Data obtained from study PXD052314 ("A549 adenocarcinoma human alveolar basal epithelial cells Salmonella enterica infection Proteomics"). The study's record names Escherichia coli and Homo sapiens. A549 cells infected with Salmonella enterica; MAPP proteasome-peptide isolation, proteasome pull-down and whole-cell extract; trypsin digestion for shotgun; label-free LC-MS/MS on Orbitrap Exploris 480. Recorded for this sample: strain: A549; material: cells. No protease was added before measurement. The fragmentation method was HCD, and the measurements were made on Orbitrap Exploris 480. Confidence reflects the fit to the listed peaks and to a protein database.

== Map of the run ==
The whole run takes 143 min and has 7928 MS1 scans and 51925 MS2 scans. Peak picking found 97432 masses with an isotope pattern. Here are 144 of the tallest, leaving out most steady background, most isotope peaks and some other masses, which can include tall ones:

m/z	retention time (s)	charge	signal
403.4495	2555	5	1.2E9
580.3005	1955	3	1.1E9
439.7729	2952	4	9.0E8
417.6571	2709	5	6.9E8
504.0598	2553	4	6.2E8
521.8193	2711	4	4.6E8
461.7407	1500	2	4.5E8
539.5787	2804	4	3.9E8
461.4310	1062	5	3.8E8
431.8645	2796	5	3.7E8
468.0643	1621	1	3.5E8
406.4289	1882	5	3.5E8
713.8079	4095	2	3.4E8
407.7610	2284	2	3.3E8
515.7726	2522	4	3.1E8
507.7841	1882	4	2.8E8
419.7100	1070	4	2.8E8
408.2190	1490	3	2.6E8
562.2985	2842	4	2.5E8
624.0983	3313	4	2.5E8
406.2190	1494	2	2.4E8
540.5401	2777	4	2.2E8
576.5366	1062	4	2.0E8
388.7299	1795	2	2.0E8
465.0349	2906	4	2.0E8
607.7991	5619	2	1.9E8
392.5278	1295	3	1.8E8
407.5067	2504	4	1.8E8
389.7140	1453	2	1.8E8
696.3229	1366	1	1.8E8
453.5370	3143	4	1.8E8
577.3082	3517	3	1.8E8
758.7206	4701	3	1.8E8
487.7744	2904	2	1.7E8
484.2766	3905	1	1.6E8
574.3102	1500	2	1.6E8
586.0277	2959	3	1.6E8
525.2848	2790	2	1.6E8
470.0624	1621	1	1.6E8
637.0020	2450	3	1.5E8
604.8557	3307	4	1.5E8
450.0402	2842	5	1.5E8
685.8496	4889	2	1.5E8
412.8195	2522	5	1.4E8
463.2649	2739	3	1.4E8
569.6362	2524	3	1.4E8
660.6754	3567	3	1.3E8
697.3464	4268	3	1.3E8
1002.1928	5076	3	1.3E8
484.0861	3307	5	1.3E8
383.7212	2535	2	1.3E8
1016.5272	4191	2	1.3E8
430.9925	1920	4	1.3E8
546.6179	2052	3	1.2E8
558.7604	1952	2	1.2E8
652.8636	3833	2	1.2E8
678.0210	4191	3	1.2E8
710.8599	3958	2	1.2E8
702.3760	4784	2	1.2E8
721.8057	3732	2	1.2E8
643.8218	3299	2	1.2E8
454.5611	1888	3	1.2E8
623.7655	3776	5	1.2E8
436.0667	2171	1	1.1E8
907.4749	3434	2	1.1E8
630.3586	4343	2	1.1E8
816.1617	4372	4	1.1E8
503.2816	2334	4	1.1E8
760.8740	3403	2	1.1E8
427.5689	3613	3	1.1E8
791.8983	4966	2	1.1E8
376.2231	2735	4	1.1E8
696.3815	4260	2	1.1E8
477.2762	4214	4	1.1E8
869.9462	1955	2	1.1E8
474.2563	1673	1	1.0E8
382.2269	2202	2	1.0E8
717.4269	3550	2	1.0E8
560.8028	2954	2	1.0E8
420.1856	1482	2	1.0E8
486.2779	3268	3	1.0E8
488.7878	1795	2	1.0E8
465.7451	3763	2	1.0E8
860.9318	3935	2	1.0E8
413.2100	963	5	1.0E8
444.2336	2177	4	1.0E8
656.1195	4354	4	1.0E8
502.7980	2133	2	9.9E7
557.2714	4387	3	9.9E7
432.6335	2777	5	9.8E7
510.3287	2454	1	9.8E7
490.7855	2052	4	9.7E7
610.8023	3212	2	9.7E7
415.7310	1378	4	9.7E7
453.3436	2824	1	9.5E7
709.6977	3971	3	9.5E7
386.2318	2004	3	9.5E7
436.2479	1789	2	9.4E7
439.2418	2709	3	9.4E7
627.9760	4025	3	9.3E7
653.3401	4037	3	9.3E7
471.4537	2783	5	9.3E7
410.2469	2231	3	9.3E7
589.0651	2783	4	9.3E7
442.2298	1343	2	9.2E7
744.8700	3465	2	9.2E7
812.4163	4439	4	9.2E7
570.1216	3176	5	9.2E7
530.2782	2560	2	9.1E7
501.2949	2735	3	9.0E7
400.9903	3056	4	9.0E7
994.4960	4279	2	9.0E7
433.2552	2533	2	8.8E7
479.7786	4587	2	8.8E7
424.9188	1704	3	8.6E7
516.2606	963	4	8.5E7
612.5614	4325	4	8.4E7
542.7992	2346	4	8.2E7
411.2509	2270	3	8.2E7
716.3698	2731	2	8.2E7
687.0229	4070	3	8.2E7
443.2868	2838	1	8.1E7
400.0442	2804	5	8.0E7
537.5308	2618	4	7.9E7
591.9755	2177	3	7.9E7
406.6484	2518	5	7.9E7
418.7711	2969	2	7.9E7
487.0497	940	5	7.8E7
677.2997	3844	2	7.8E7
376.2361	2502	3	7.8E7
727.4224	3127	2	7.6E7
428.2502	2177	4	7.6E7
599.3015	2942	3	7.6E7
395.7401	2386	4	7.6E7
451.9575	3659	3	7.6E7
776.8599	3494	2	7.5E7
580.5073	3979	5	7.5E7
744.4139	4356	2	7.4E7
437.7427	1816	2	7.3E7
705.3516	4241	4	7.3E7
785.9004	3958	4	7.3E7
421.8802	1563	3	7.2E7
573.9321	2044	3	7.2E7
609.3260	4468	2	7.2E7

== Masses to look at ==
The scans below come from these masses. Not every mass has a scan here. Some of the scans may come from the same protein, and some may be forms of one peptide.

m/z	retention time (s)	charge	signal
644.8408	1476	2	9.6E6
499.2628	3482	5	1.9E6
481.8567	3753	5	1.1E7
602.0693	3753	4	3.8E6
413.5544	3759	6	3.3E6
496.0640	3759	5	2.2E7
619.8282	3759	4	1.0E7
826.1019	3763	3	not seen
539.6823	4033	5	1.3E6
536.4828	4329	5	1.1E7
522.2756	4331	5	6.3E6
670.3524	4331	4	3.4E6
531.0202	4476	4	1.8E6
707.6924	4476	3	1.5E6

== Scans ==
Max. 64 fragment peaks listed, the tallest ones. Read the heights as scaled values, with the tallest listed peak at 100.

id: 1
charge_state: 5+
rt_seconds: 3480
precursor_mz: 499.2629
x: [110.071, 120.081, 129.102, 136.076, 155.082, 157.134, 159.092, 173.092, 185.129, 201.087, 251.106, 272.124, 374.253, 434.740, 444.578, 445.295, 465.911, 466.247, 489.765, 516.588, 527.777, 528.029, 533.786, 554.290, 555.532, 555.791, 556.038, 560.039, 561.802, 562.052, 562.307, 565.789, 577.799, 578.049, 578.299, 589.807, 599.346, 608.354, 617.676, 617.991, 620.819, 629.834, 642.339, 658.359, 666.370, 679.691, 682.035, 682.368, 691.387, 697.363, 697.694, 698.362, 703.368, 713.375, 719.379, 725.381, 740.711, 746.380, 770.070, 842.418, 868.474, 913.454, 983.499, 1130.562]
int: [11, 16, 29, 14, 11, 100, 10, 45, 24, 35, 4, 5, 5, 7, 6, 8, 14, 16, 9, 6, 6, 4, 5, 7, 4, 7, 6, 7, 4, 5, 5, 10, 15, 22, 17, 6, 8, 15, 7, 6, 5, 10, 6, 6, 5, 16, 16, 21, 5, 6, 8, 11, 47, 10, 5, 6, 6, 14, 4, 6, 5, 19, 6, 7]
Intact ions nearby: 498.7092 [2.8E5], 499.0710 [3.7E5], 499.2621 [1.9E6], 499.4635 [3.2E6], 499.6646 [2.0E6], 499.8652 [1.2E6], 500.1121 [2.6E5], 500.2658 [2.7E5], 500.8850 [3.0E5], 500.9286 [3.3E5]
Fragment matches: 374.253 is y3 +KRA, 445.295 is y4 +A, 608.354 is y5 +Y, 868.474 is y7 +LM[+15.9949], 434.740 is y7^2, 983.499 is y8 +D, 1130.562 is y9 +F, 565.789 is y9^2, 629.834 is y10^2 +K, 698.362 is y11^2 +H, 465.911 is y11^3, 679.691 is y16^3, 703.368 is y17^3 +A, 746.380 is y18^3 +E, 770.070 is y19^3 +A, 185.129 is b2 +AI, 691.387 is y6-CH4SO, 533.786 is y9-CH4SO^2, 666.370 is y11-CH4SO^2, 157.134 is a2, 173.092 is int AE-CO, 201.087 is int AE, 272.124 is int AEA, 110.071 is H immonium, 120.081 is F immonium, 136.076 is Y immonium, 159.092 is W immonium, 466.247 is y11^3 isotope
What it could be:
1) AIAEAWARLDHKFDLM[+15.9949]YAKRA - 0.99

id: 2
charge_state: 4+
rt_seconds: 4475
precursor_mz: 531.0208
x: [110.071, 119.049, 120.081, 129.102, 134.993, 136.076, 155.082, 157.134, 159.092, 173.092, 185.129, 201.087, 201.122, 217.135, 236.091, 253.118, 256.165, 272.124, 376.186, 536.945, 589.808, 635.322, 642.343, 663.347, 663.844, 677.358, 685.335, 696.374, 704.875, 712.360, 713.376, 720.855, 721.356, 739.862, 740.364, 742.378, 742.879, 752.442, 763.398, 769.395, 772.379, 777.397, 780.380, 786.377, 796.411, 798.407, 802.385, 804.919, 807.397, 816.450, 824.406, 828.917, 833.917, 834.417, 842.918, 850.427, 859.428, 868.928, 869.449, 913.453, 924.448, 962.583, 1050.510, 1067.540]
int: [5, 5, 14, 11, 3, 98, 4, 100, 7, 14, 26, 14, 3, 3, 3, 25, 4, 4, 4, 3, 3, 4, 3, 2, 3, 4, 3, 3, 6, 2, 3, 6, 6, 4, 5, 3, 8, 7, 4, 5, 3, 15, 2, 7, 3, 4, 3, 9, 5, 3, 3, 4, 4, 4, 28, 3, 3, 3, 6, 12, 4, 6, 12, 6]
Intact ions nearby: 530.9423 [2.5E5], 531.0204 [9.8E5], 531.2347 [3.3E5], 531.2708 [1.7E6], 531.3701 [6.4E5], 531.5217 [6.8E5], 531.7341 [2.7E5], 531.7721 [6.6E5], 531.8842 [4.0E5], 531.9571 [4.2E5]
Fragment matches: 253.118 is y2 +YA, 740.364 is y12^2, 868.928 is y14^2 +AW, 185.129 is b2 +AI, 256.165 is b3 +A, 713.376 is b7, 869.449 is b8 +R, 824.406 is y13-H2O^2, 924.448 is y15-H2O^2, 157.134 is a2, 173.092 is int AE-CO, 201.087 is int AE, 272.124 is int AEA, 376.186 is int FDL, 110.071 is H immonium, 120.081 is F immonium, 136.076 is Y immonium, 159.092 is W immonium
What it could be:
1) AIAEAWARLDHKFDLMYA - 0.90

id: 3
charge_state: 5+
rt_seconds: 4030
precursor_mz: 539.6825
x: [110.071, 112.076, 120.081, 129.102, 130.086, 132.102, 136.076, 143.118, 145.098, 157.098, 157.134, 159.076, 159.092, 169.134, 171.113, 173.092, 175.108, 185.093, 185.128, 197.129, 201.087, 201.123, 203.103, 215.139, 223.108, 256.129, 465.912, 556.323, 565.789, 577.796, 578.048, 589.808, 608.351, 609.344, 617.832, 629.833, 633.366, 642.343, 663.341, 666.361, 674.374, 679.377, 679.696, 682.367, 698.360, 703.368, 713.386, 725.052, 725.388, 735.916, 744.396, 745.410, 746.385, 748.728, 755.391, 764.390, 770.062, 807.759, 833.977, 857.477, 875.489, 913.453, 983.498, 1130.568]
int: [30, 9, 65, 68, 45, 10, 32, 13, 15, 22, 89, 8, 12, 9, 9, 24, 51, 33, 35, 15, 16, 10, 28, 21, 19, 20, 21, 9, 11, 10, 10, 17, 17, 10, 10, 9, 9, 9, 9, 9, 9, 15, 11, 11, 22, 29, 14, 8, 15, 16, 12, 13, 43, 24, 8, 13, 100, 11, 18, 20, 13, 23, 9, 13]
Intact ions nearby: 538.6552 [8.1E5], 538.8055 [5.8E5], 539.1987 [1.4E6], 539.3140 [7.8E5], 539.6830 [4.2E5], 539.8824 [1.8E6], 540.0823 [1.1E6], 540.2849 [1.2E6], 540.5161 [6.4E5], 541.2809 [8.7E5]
Compared with scan 1, the neutral mass is about 202.10 Da heavier. Recurring here: scan 1's y9^2, y10^2, y11^2, y11^3, y16^3, y17^3, y18^3 and y19^3.
Fragment matches: 608.351 is y5, 755.391 is y6 +M[+15.9949], 983.498 is y8 +DL, 1130.568 is y9 +F, 565.789 is y9^2, 629.833 is y10^2 +K, 698.360 is y11^2 +H, 465.912 is y11^3, 679.696 is y16^3, 703.368 is y17^3 +A, 746.385 is y18^3 +E, 770.062 is y19^3 +A, 807.759 is y20^3 +I, 203.103 is b2 +TT, 666.361 is y11-CH4SO^2, 185.093 is b2-H2O, 256.129 is b3-H2O, 175.108 is a2, 145.098 is int TA-CO, 157.134 is int AI-CO, 173.092 is int TA, 185.128 is int AI, 201.087 is int AE, 110.071 is H immonium, 120.081 is F immonium, 136.076 is Y immonium, 159.092 is W immonium
What it could be:
1) TTAIAEAWARLDHKFDLM[+15.9949]YAKRA - 0.99

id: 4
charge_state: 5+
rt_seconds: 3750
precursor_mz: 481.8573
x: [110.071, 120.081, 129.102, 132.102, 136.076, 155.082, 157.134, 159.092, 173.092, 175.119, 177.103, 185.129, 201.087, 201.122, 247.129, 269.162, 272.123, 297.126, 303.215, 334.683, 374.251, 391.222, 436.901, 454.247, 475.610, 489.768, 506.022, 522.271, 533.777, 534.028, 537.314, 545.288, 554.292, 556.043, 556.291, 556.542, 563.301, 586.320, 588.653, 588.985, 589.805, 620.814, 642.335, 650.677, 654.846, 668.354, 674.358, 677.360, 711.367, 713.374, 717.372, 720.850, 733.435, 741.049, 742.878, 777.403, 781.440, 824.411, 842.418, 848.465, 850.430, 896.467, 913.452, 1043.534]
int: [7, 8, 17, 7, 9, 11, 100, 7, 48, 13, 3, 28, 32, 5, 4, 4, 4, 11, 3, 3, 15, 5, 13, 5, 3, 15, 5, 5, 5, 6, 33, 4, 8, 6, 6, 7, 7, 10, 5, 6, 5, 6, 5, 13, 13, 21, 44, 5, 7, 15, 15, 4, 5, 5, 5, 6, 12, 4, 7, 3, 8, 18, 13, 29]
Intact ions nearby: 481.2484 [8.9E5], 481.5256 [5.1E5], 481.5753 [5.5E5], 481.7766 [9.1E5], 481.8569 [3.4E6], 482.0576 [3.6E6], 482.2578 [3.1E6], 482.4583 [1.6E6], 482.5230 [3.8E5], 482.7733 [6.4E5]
Compared with scan 1, the neutral mass is about 87.03 Da lighter. The peaks in common include scan 1's b2. Shifted by that mass, divided by the ion's charge: that scan's y7 to 781.440 (y6 here), y7^2 to 391.222 (y6^2 here), y8 to 896.467 (y7 here), y9 to 1043.534 (y8 here), y9^2 to 522.271 (y8^2 here).
Fragment matches: 175.119 is y1 +R, 303.215 is y2 +K, 374.251 is y3 +A, 537.314 is y4 +Y, 269.162 is y4^2, 668.354 is y5 +M, 334.683 is y5^2, 781.440 is y6 +L, 391.222 is y6^2, 896.467 is y7 +D, 1043.534 is y8 +F, 522.271 is y8^2, 586.320 is y9^2 +K, 654.846 is y10^2 +H, 436.901 is y10^3, 588.653 is y14^3, 650.677 is y15^3 +W, 674.358 is y16^3 +A, 717.372 is y17^3 +E, 741.049 is y18^3 +A, 185.129 is b2 +AI, 157.134 is a2, 173.092 is int AE-CO, 201.087 is int AE, 272.123 is int AEA, 110.071 is H immonium, 120.081 is F immonium, 136.076 is Y immonium, 159.092 is W immonium, 588.985 is y14^3 isotope
What it could be:
1) AIAEAWARLDHKFDLMYAKR - 0.99

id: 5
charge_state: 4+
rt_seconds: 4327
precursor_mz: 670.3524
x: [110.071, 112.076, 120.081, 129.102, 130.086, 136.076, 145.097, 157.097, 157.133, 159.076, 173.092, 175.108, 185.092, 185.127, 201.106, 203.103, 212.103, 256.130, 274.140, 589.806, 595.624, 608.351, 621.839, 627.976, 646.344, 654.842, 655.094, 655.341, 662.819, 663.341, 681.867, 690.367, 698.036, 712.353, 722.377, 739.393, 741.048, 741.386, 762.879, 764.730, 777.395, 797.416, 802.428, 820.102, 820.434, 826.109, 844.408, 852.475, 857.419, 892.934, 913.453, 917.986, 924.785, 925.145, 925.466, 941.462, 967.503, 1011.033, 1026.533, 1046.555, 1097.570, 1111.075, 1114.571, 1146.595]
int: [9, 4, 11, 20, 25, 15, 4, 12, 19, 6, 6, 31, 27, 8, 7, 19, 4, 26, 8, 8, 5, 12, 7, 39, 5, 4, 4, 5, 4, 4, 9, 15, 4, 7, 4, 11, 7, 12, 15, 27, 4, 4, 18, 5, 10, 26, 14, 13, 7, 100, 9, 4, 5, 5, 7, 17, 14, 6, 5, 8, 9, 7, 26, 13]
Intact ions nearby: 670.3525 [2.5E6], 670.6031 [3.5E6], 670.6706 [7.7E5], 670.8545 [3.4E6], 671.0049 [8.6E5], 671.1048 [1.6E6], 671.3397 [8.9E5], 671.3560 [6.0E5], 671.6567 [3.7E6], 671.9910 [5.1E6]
Relative to scan 3, the neutral mass is about 16.00 Da lighter. Shared peaks include scan 3's b2 and y5. Moved by the same mass, divided by the ion's charge: scan 3's y6 to 739.393, y8 to 967.503, y9 to 1114.571, y10^2 to 621.839, y11^2 to 690.367.
Fragment matches: 608.351 is y5, 739.393 is y6 +M, 852.475 is y7 +L, 967.503 is y8 +D, 1114.571 is y9 +F, 621.839 is y10^2 +K, 690.367 is y11^2 +H, 917.986 is y15^2, 1011.033 is y16^2 +W, 1046.555 is y17^2 +A, 698.036 is y17^3, 1111.075 is y18^2 +E, 741.048 is y18^3, 1146.595 is y19^2 +A, 764.730 is y19^3, 802.428 is y20^3 +I, 826.109 is y21^3 +A, 203.103 is b2 +TT, 274.140 is b3 +A, 185.092 is b2-H2O, 256.130 is b3-H2O, 175.108 is a2, 145.097 is int TA-CO, 157.133 is int AI-CO, 173.092 is int TA, 185.127 is int AI, 110.071 is H immonium, 120.081 is F immonium, 136.076 is Y immonium, 741.386 is y18^3 isotope
What it could be:
1) TTAIAEAWARLDHKFDLMYAKRA - 0.99

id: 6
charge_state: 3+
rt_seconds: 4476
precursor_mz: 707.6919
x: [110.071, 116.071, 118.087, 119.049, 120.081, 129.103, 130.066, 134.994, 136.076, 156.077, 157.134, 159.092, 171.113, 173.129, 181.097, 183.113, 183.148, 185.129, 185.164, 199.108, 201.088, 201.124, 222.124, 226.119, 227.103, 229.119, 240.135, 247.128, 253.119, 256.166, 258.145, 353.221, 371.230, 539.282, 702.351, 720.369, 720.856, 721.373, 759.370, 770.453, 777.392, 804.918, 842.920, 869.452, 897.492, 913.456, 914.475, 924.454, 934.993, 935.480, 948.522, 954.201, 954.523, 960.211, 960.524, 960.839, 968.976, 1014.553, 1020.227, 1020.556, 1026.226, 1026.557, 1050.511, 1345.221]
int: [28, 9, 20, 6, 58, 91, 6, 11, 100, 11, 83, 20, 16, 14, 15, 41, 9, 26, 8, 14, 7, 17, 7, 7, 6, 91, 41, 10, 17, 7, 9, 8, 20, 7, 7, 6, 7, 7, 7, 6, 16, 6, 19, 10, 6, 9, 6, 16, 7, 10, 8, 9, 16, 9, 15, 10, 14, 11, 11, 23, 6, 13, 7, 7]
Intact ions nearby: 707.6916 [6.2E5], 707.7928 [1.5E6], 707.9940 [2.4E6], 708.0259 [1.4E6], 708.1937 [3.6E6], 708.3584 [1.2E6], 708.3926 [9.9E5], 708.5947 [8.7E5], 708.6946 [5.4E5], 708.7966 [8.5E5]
The same neutral mass as scan 2, in a different charge state and at about the same time. The peaks in common include scan 2's b2, b3 and y2.
Fragment matches: 253.119 is y2 +YA, 968.976 is y16^2, 185.129 is b2 +AI, 256.166 is b3 +A, 934.993 is b16^2, 924.454 is y15-H2O^2, 157.134 is a2, 110.071 is H immonium, 120.081 is F immonium, 136.076 is Y immonium, 159.092 is W immonium
What it could be:
1) AIAEAWARLDHKFDLMYA - 0.60

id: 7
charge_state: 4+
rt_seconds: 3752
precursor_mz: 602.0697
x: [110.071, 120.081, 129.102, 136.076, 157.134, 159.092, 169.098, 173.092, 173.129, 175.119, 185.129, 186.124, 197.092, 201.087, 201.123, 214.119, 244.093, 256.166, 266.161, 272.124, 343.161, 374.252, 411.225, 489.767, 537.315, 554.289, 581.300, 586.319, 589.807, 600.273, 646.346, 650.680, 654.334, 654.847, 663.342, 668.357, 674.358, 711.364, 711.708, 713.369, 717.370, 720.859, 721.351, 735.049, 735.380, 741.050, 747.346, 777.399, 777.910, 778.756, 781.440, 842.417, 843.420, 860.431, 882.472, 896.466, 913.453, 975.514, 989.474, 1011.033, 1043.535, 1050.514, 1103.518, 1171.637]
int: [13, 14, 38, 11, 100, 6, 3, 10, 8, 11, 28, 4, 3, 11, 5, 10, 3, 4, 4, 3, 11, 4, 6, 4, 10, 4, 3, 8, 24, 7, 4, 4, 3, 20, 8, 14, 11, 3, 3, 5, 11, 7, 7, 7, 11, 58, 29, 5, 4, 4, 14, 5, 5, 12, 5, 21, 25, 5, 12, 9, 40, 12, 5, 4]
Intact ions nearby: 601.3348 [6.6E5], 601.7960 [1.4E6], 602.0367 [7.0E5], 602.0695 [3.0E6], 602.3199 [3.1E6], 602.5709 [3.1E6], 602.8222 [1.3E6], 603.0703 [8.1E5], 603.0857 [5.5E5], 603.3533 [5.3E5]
The same neutral mass as scan 4, at another charge and at about the same time. Shared peaks include that scan's y7, y8, y9^2, y10^2, y15^3, y16^3, y17^3 and y18^3.
Fragment matches: 175.119 is y1 +R, 374.252 is y3 +AK, 537.315 is y4 +Y, 668.357 is y5 +M, 781.440 is y6 +L, 896.466 is y7 +D, 1043.535 is y8 +F, 1171.637 is y9 +K, 586.319 is y9^2, 654.847 is y10^2 +H, 882.472 is y14^2, 975.514 is y15^2 +W, 650.680 is y15^3, 1011.033 is y16^2 +A, 674.358 is y16^3, 717.370 is y17^3 +E, 741.050 is y18^3 +A, 185.129 is b2 +AI, 256.166 is b3 +A, 713.369 is b7, 157.134 is a2, 173.092 is int AE-CO, 201.087 is int AE, 266.161 is int HK, 272.124 is int AEA, 110.071 is H immonium, 120.081 is F immonium, 136.076 is Y immonium, 159.092 is W immonium
What it could be:
1) AIAEAWARLDHKFDLMYAKR - 0.99

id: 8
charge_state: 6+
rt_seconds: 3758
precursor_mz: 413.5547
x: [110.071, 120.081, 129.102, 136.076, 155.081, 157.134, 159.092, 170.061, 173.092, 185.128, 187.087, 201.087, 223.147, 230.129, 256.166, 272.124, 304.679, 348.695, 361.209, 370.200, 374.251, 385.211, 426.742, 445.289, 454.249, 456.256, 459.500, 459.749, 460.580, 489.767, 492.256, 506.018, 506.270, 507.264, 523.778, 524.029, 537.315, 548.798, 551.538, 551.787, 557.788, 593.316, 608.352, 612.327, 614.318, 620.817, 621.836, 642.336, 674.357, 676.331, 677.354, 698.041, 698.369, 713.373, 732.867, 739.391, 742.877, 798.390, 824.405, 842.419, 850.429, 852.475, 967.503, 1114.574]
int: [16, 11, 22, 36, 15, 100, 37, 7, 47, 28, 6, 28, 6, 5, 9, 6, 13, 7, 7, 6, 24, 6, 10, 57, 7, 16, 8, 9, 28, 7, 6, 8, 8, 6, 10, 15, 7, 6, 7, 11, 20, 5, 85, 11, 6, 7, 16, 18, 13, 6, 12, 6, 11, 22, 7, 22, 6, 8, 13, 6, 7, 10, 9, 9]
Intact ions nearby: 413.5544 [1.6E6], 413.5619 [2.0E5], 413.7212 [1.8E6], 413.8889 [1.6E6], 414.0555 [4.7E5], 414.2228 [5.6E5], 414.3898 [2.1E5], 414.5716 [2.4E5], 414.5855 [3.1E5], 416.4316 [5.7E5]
Relative to scan 1, this peptide measures about 15.99 Da lighter. Shared peaks include that scan's b2, y3, y4 and y5. Shifted by that mass, divided by the ion's charge: scan 1's y7 to 852.475, y7^2 to 426.742, y8 to 967.503, y9 to 1114.574, y9^2 to 557.788.
Fragment matches: 374.251 is y3 +KRA, 445.289 is y4 +A, 223.147 is y4^2, 608.352 is y5 +Y, 304.679 is y5^2, 739.391 is y6 +M, 370.200 is y6^2, 852.475 is y7 +L, 426.742 is y7^2, 967.503 is y8 +D, 1114.574 is y9 +F, 557.788 is y9^2, 621.836 is y10^2 +K, 460.580 is y11^3 +H, 612.327 is y15^3, 674.357 is y16^3 +W, 698.041 is y17^3 +A, 185.128 is b2 +AI, 256.166 is b3 +A, 385.211 is b4 +E, 157.134 is a2, 173.092 is int AE-CO, 201.087 is int AE, 272.124 is int AEA, 456.256 is int ARLD, 110.071 is H immonium, 120.081 is F immonium, 136.076 is Y immonium, 159.092 is W immonium, 698.369 is y17^3 isotope
What it could be:
1) AIAEAWARLDHKFDLMYAKRA - 0.99

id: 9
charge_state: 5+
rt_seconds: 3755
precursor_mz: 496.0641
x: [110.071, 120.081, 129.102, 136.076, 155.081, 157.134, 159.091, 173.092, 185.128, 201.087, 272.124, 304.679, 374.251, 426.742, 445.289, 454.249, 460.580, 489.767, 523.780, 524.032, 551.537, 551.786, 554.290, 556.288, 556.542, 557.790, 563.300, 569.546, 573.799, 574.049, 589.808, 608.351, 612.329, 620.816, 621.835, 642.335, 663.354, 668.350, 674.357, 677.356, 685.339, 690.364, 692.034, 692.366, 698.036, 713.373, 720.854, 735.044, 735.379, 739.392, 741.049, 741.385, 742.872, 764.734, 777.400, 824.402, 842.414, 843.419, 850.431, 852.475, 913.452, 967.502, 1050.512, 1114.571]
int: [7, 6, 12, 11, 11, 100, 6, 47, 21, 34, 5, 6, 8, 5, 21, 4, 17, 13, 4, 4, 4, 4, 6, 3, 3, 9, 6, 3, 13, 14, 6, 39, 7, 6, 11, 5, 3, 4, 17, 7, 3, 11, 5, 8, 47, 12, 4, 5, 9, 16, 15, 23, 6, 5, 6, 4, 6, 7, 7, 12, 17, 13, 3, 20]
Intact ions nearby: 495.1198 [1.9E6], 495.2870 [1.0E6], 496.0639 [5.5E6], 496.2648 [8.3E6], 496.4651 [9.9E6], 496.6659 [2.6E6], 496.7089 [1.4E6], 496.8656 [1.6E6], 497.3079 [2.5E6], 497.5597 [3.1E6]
The same neutral mass as scan 8, at another charge and at about the same time. The peaks in common include scan 8's y8, y9, y9^2, y10^2, y11^3, y15^3, y16^3 and y17^3.
Fragment matches: 374.251 is y3 +KRA, 445.289 is y4 +A, 608.351 is y5 +Y, 304.679 is y5^2, 739.392 is y6 +M, 852.475 is y7 +L, 426.742 is y7^2, 967.502 is y8 +D, 1114.571 is y9 +F, 557.790 is y9^2, 621.835 is y10^2 +K, 690.364 is y11^2 +H, 460.580 is y11^3, 612.329 is y15^3, 674.357 is y16^3 +W, 698.036 is y17^3 +A, 741.049 is y18^3 +E, 764.734 is y19^3 +A, 185.128 is b2 +AI, 157.134 is a2, 173.092 is int AE-CO, 201.087 is int AE, 272.124 is int AEA, 110.071 is H immonium, 120.081 is F immonium, 136.076 is Y immonium, 159.091 is W immonium, 741.385 is y18^3 isotope
What it could be:
1) AIAEAWARLDHKFDLMYAKRA - 0.99

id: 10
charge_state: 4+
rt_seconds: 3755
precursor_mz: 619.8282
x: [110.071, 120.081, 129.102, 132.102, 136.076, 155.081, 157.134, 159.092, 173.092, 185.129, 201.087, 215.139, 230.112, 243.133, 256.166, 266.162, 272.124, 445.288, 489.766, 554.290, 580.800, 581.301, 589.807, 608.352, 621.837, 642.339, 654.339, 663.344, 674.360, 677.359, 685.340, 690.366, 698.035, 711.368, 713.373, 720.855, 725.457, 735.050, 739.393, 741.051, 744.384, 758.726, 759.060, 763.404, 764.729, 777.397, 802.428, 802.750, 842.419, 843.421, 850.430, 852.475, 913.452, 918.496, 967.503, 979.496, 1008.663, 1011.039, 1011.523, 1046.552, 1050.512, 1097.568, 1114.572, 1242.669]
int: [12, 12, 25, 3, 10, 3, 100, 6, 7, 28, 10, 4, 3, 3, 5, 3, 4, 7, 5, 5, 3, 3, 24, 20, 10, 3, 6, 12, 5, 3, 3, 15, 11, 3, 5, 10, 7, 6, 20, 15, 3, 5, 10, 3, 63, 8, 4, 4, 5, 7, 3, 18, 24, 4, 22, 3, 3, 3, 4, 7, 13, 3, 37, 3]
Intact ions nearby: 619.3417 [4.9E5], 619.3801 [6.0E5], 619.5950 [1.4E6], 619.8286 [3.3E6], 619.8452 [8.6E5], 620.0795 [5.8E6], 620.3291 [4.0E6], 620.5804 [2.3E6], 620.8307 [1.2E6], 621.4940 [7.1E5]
The same neutral mass as scan 9, in a different charge state and at about the same time. Shared peaks include scan 9's y8, y9, y10^2, y11^2, y16^3, y17^3, y18^3 and y19^3.
Fragment matches: 445.288 is y4, 608.352 is y5 +Y, 739.393 is y6 +M, 852.475 is y7 +L, 967.503 is y8 +D, 1114.572 is y9 +F, 1242.669 is y10 +K, 621.837 is y10^2, 690.366 is y11^2 +H, 1011.039 is y16^2, 674.360 is y16^3, 1046.552 is y17^2 +A, 698.035 is y17^3, 741.051 is y18^3 +E, 764.729 is y19^3 +A, 802.428 is y20^3 +I, 185.129 is b2 +AI, 256.166 is b3 +A, 1097.568 is b10, 744.384 is b19^3, 157.134 is a2, 173.092 is int AE-CO, 201.087 is int AE, 266.162 is int HK, 272.124 is int AEA, 110.071 is H immonium, 120.081 is F immonium, 136.076 is Y immonium, 159.092 is W immonium
What it could be:
1) AIAEAWARLDHKFDLMYAKRA - 0.99

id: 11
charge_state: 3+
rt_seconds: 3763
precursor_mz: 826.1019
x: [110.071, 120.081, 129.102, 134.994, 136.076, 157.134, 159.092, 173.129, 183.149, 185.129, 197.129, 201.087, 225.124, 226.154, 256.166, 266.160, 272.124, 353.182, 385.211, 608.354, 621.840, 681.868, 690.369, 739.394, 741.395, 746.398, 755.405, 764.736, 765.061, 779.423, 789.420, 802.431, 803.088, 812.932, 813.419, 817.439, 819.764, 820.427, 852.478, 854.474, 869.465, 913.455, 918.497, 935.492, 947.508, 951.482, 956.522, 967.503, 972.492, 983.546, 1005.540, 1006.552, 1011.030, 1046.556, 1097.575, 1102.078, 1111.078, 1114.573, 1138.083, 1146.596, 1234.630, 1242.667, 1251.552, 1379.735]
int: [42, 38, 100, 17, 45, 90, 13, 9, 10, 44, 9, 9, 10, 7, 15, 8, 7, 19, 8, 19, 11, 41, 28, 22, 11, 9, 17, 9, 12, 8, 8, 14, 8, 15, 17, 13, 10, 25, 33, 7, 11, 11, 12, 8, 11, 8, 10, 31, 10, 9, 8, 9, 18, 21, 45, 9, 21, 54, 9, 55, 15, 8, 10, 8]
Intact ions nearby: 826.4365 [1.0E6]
The same neutral mass as scan 10, in a different charge state and at about the same time. Shared peaks include that scan's y8, y9, y10, y10^2, y11^2, y16^2, y17^2 and y20^3.
Fragment matches: 608.354 is y5, 739.394 is y6 +M, 852.478 is y7 +L, 967.503 is y8 +D, 1114.573 is y9 +F, 1242.667 is y10 +K, 621.840 is y10^2, 1379.735 is y11 +H, 690.369 is y11^2, 1011.030 is y16^2, 1046.556 is y17^2 +A, 1111.078 is y18^2 +E, 1146.596 is y19^2 +A, 802.431 is y20^3 +I, 185.129 is b2 +AI, 256.166 is b3 +A, 385.211 is b4 +E, 869.465 is b8, 1097.575 is b10 +LD, 1234.630 is b11 +H, 681.868 is b12^2 +K, 755.405 is b13^2 +F, 1102.078 is y18-H2O^2, 1138.083 is y19-NH3^2, 746.398 is b13-H2O^2, 157.134 is a2, 820.427 is precursor-NH3^3, 201.087 is int AE, 266.160 is int HK, 272.124 is int AEA, 110.071 is H immonium, 120.081 is F immonium, 136.076 is Y immonium, 159.092 is W immonium
What it could be:
1) AIAEAWARLDHKFDLMYAKRA - 0.99

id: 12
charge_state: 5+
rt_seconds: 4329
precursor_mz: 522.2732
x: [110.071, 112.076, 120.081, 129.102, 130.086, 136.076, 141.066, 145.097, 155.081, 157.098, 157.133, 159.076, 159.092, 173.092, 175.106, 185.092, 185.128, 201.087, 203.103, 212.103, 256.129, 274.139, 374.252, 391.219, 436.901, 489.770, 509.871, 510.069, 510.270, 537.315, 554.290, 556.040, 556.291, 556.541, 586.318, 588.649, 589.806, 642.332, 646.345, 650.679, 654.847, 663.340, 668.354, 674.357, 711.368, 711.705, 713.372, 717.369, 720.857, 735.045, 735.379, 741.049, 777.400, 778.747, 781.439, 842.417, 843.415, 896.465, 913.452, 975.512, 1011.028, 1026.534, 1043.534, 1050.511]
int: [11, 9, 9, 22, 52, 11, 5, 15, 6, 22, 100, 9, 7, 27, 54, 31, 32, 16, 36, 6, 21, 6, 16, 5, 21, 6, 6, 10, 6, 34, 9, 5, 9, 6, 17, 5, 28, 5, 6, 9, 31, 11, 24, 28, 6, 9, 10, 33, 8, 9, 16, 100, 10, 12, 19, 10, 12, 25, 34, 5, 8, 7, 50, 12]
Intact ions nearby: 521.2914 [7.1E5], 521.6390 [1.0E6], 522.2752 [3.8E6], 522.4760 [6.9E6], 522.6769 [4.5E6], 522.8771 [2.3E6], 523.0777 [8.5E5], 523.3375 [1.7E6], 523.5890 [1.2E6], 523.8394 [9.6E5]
Against scan 5, the neutral mass is about 71.05 Da lighter. Recurring here: scan 5's b2 and b3. Moved by the same mass, divided by the ion's charge: scan 5's y6 to 668.354 (y5 here), y7 to 781.439 (y6 here), y8 to 896.465 (y7 here), y9 to 1043.534 (y8 here), y10^2 to 586.318 (y9^2 here).
Fragment matches: 374.252 is y3 +AKR, 537.315 is y4 +Y, 668.354 is y5 +M, 781.439 is y6 +L, 391.219 is y6^2, 896.465 is y7 +D, 1043.534 is y8 +F, 586.318 is y9^2 +K, 654.847 is y10^2 +H, 436.901 is y10^3, 588.649 is y14^3, 975.512 is y15^2 +W, 650.679 is y15^3, 1011.028 is y16^2 +A, 674.357 is y16^3, 717.369 is y17^3 +E, 741.049 is y18^3 +A, 778.747 is y19^3 +I, 203.103 is b2 +TT, 274.139 is b3 +A, 185.092 is b2-H2O, 256.129 is b3-H2O, 175.106 is a2, 145.097 is int TA-CO, 155.081 is int TA-H2O, 157.133 is int AI-CO, 173.092 is int TA, 185.128 is int AI, 201.087 is int AE, 110.071 is H immonium, 120.081 is F immonium, 136.076 is Y immonium, 159.092 is W immonium
What it could be:
1) TTAIAEAWARLDHKFDLMYAKR - 0.90

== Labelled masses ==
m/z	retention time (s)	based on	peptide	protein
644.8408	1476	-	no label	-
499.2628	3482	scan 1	AIAEAWARLDHKFDLM[+15.9949]YAKRA	TUBA1B (or a close relative)
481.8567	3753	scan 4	AIAEAWARLDHKFDLMYAKR	TUBA1B (or a close relative)
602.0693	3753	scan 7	AIAEAWARLDHKFDLMYAKR	TUBA1B (or a close relative)
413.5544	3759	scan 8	AIAEAWARLDHKFDLMYAKRA	TUBA1B (or a close relative)
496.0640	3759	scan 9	AIAEAWARLDHKFDLMYAKRA	TUBA1B (or a close relative)
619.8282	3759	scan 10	AIAEAWARLDHKFDLMYAKRA	TUBA1B (or a close relative)
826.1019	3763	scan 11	AIAEAWARLDHKFDLMYAKRA	TUBA1B (or a close relative)
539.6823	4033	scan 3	TTAIAEAWARLDHKFDLM[+15.9949]YAKRA	TUBA1B (or a close relative)
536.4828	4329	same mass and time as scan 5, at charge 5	TTAIAEAWARLDHKFDLMYAKRA	TUBA1B (or a close relative)
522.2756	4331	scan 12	TTAIAEAWARLDHKFDLMYAKR	TUBA1B (or a close relative)
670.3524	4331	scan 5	TTAIAEAWARLDHKFDLMYAKRA	TUBA1B (or a close relative)
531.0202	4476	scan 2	AIAEAWARLDHKFDLMYA	TUBA1B (or a close relative)
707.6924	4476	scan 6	AIAEAWARLDHKFDLMYA (uncertain)	TUBA1B (or a close relative), if the peptide is right

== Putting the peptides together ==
- Scans 1, 2, 3, 4, 5, 7, 8, 9, 10, 11 and 12: 5 peptides of Tubulin alpha-1B chain (TUBA1B, P68363). These scans cover residues 381-403 of its 451 residues. Each could also come from a close relative. Scan 6 may belong here too.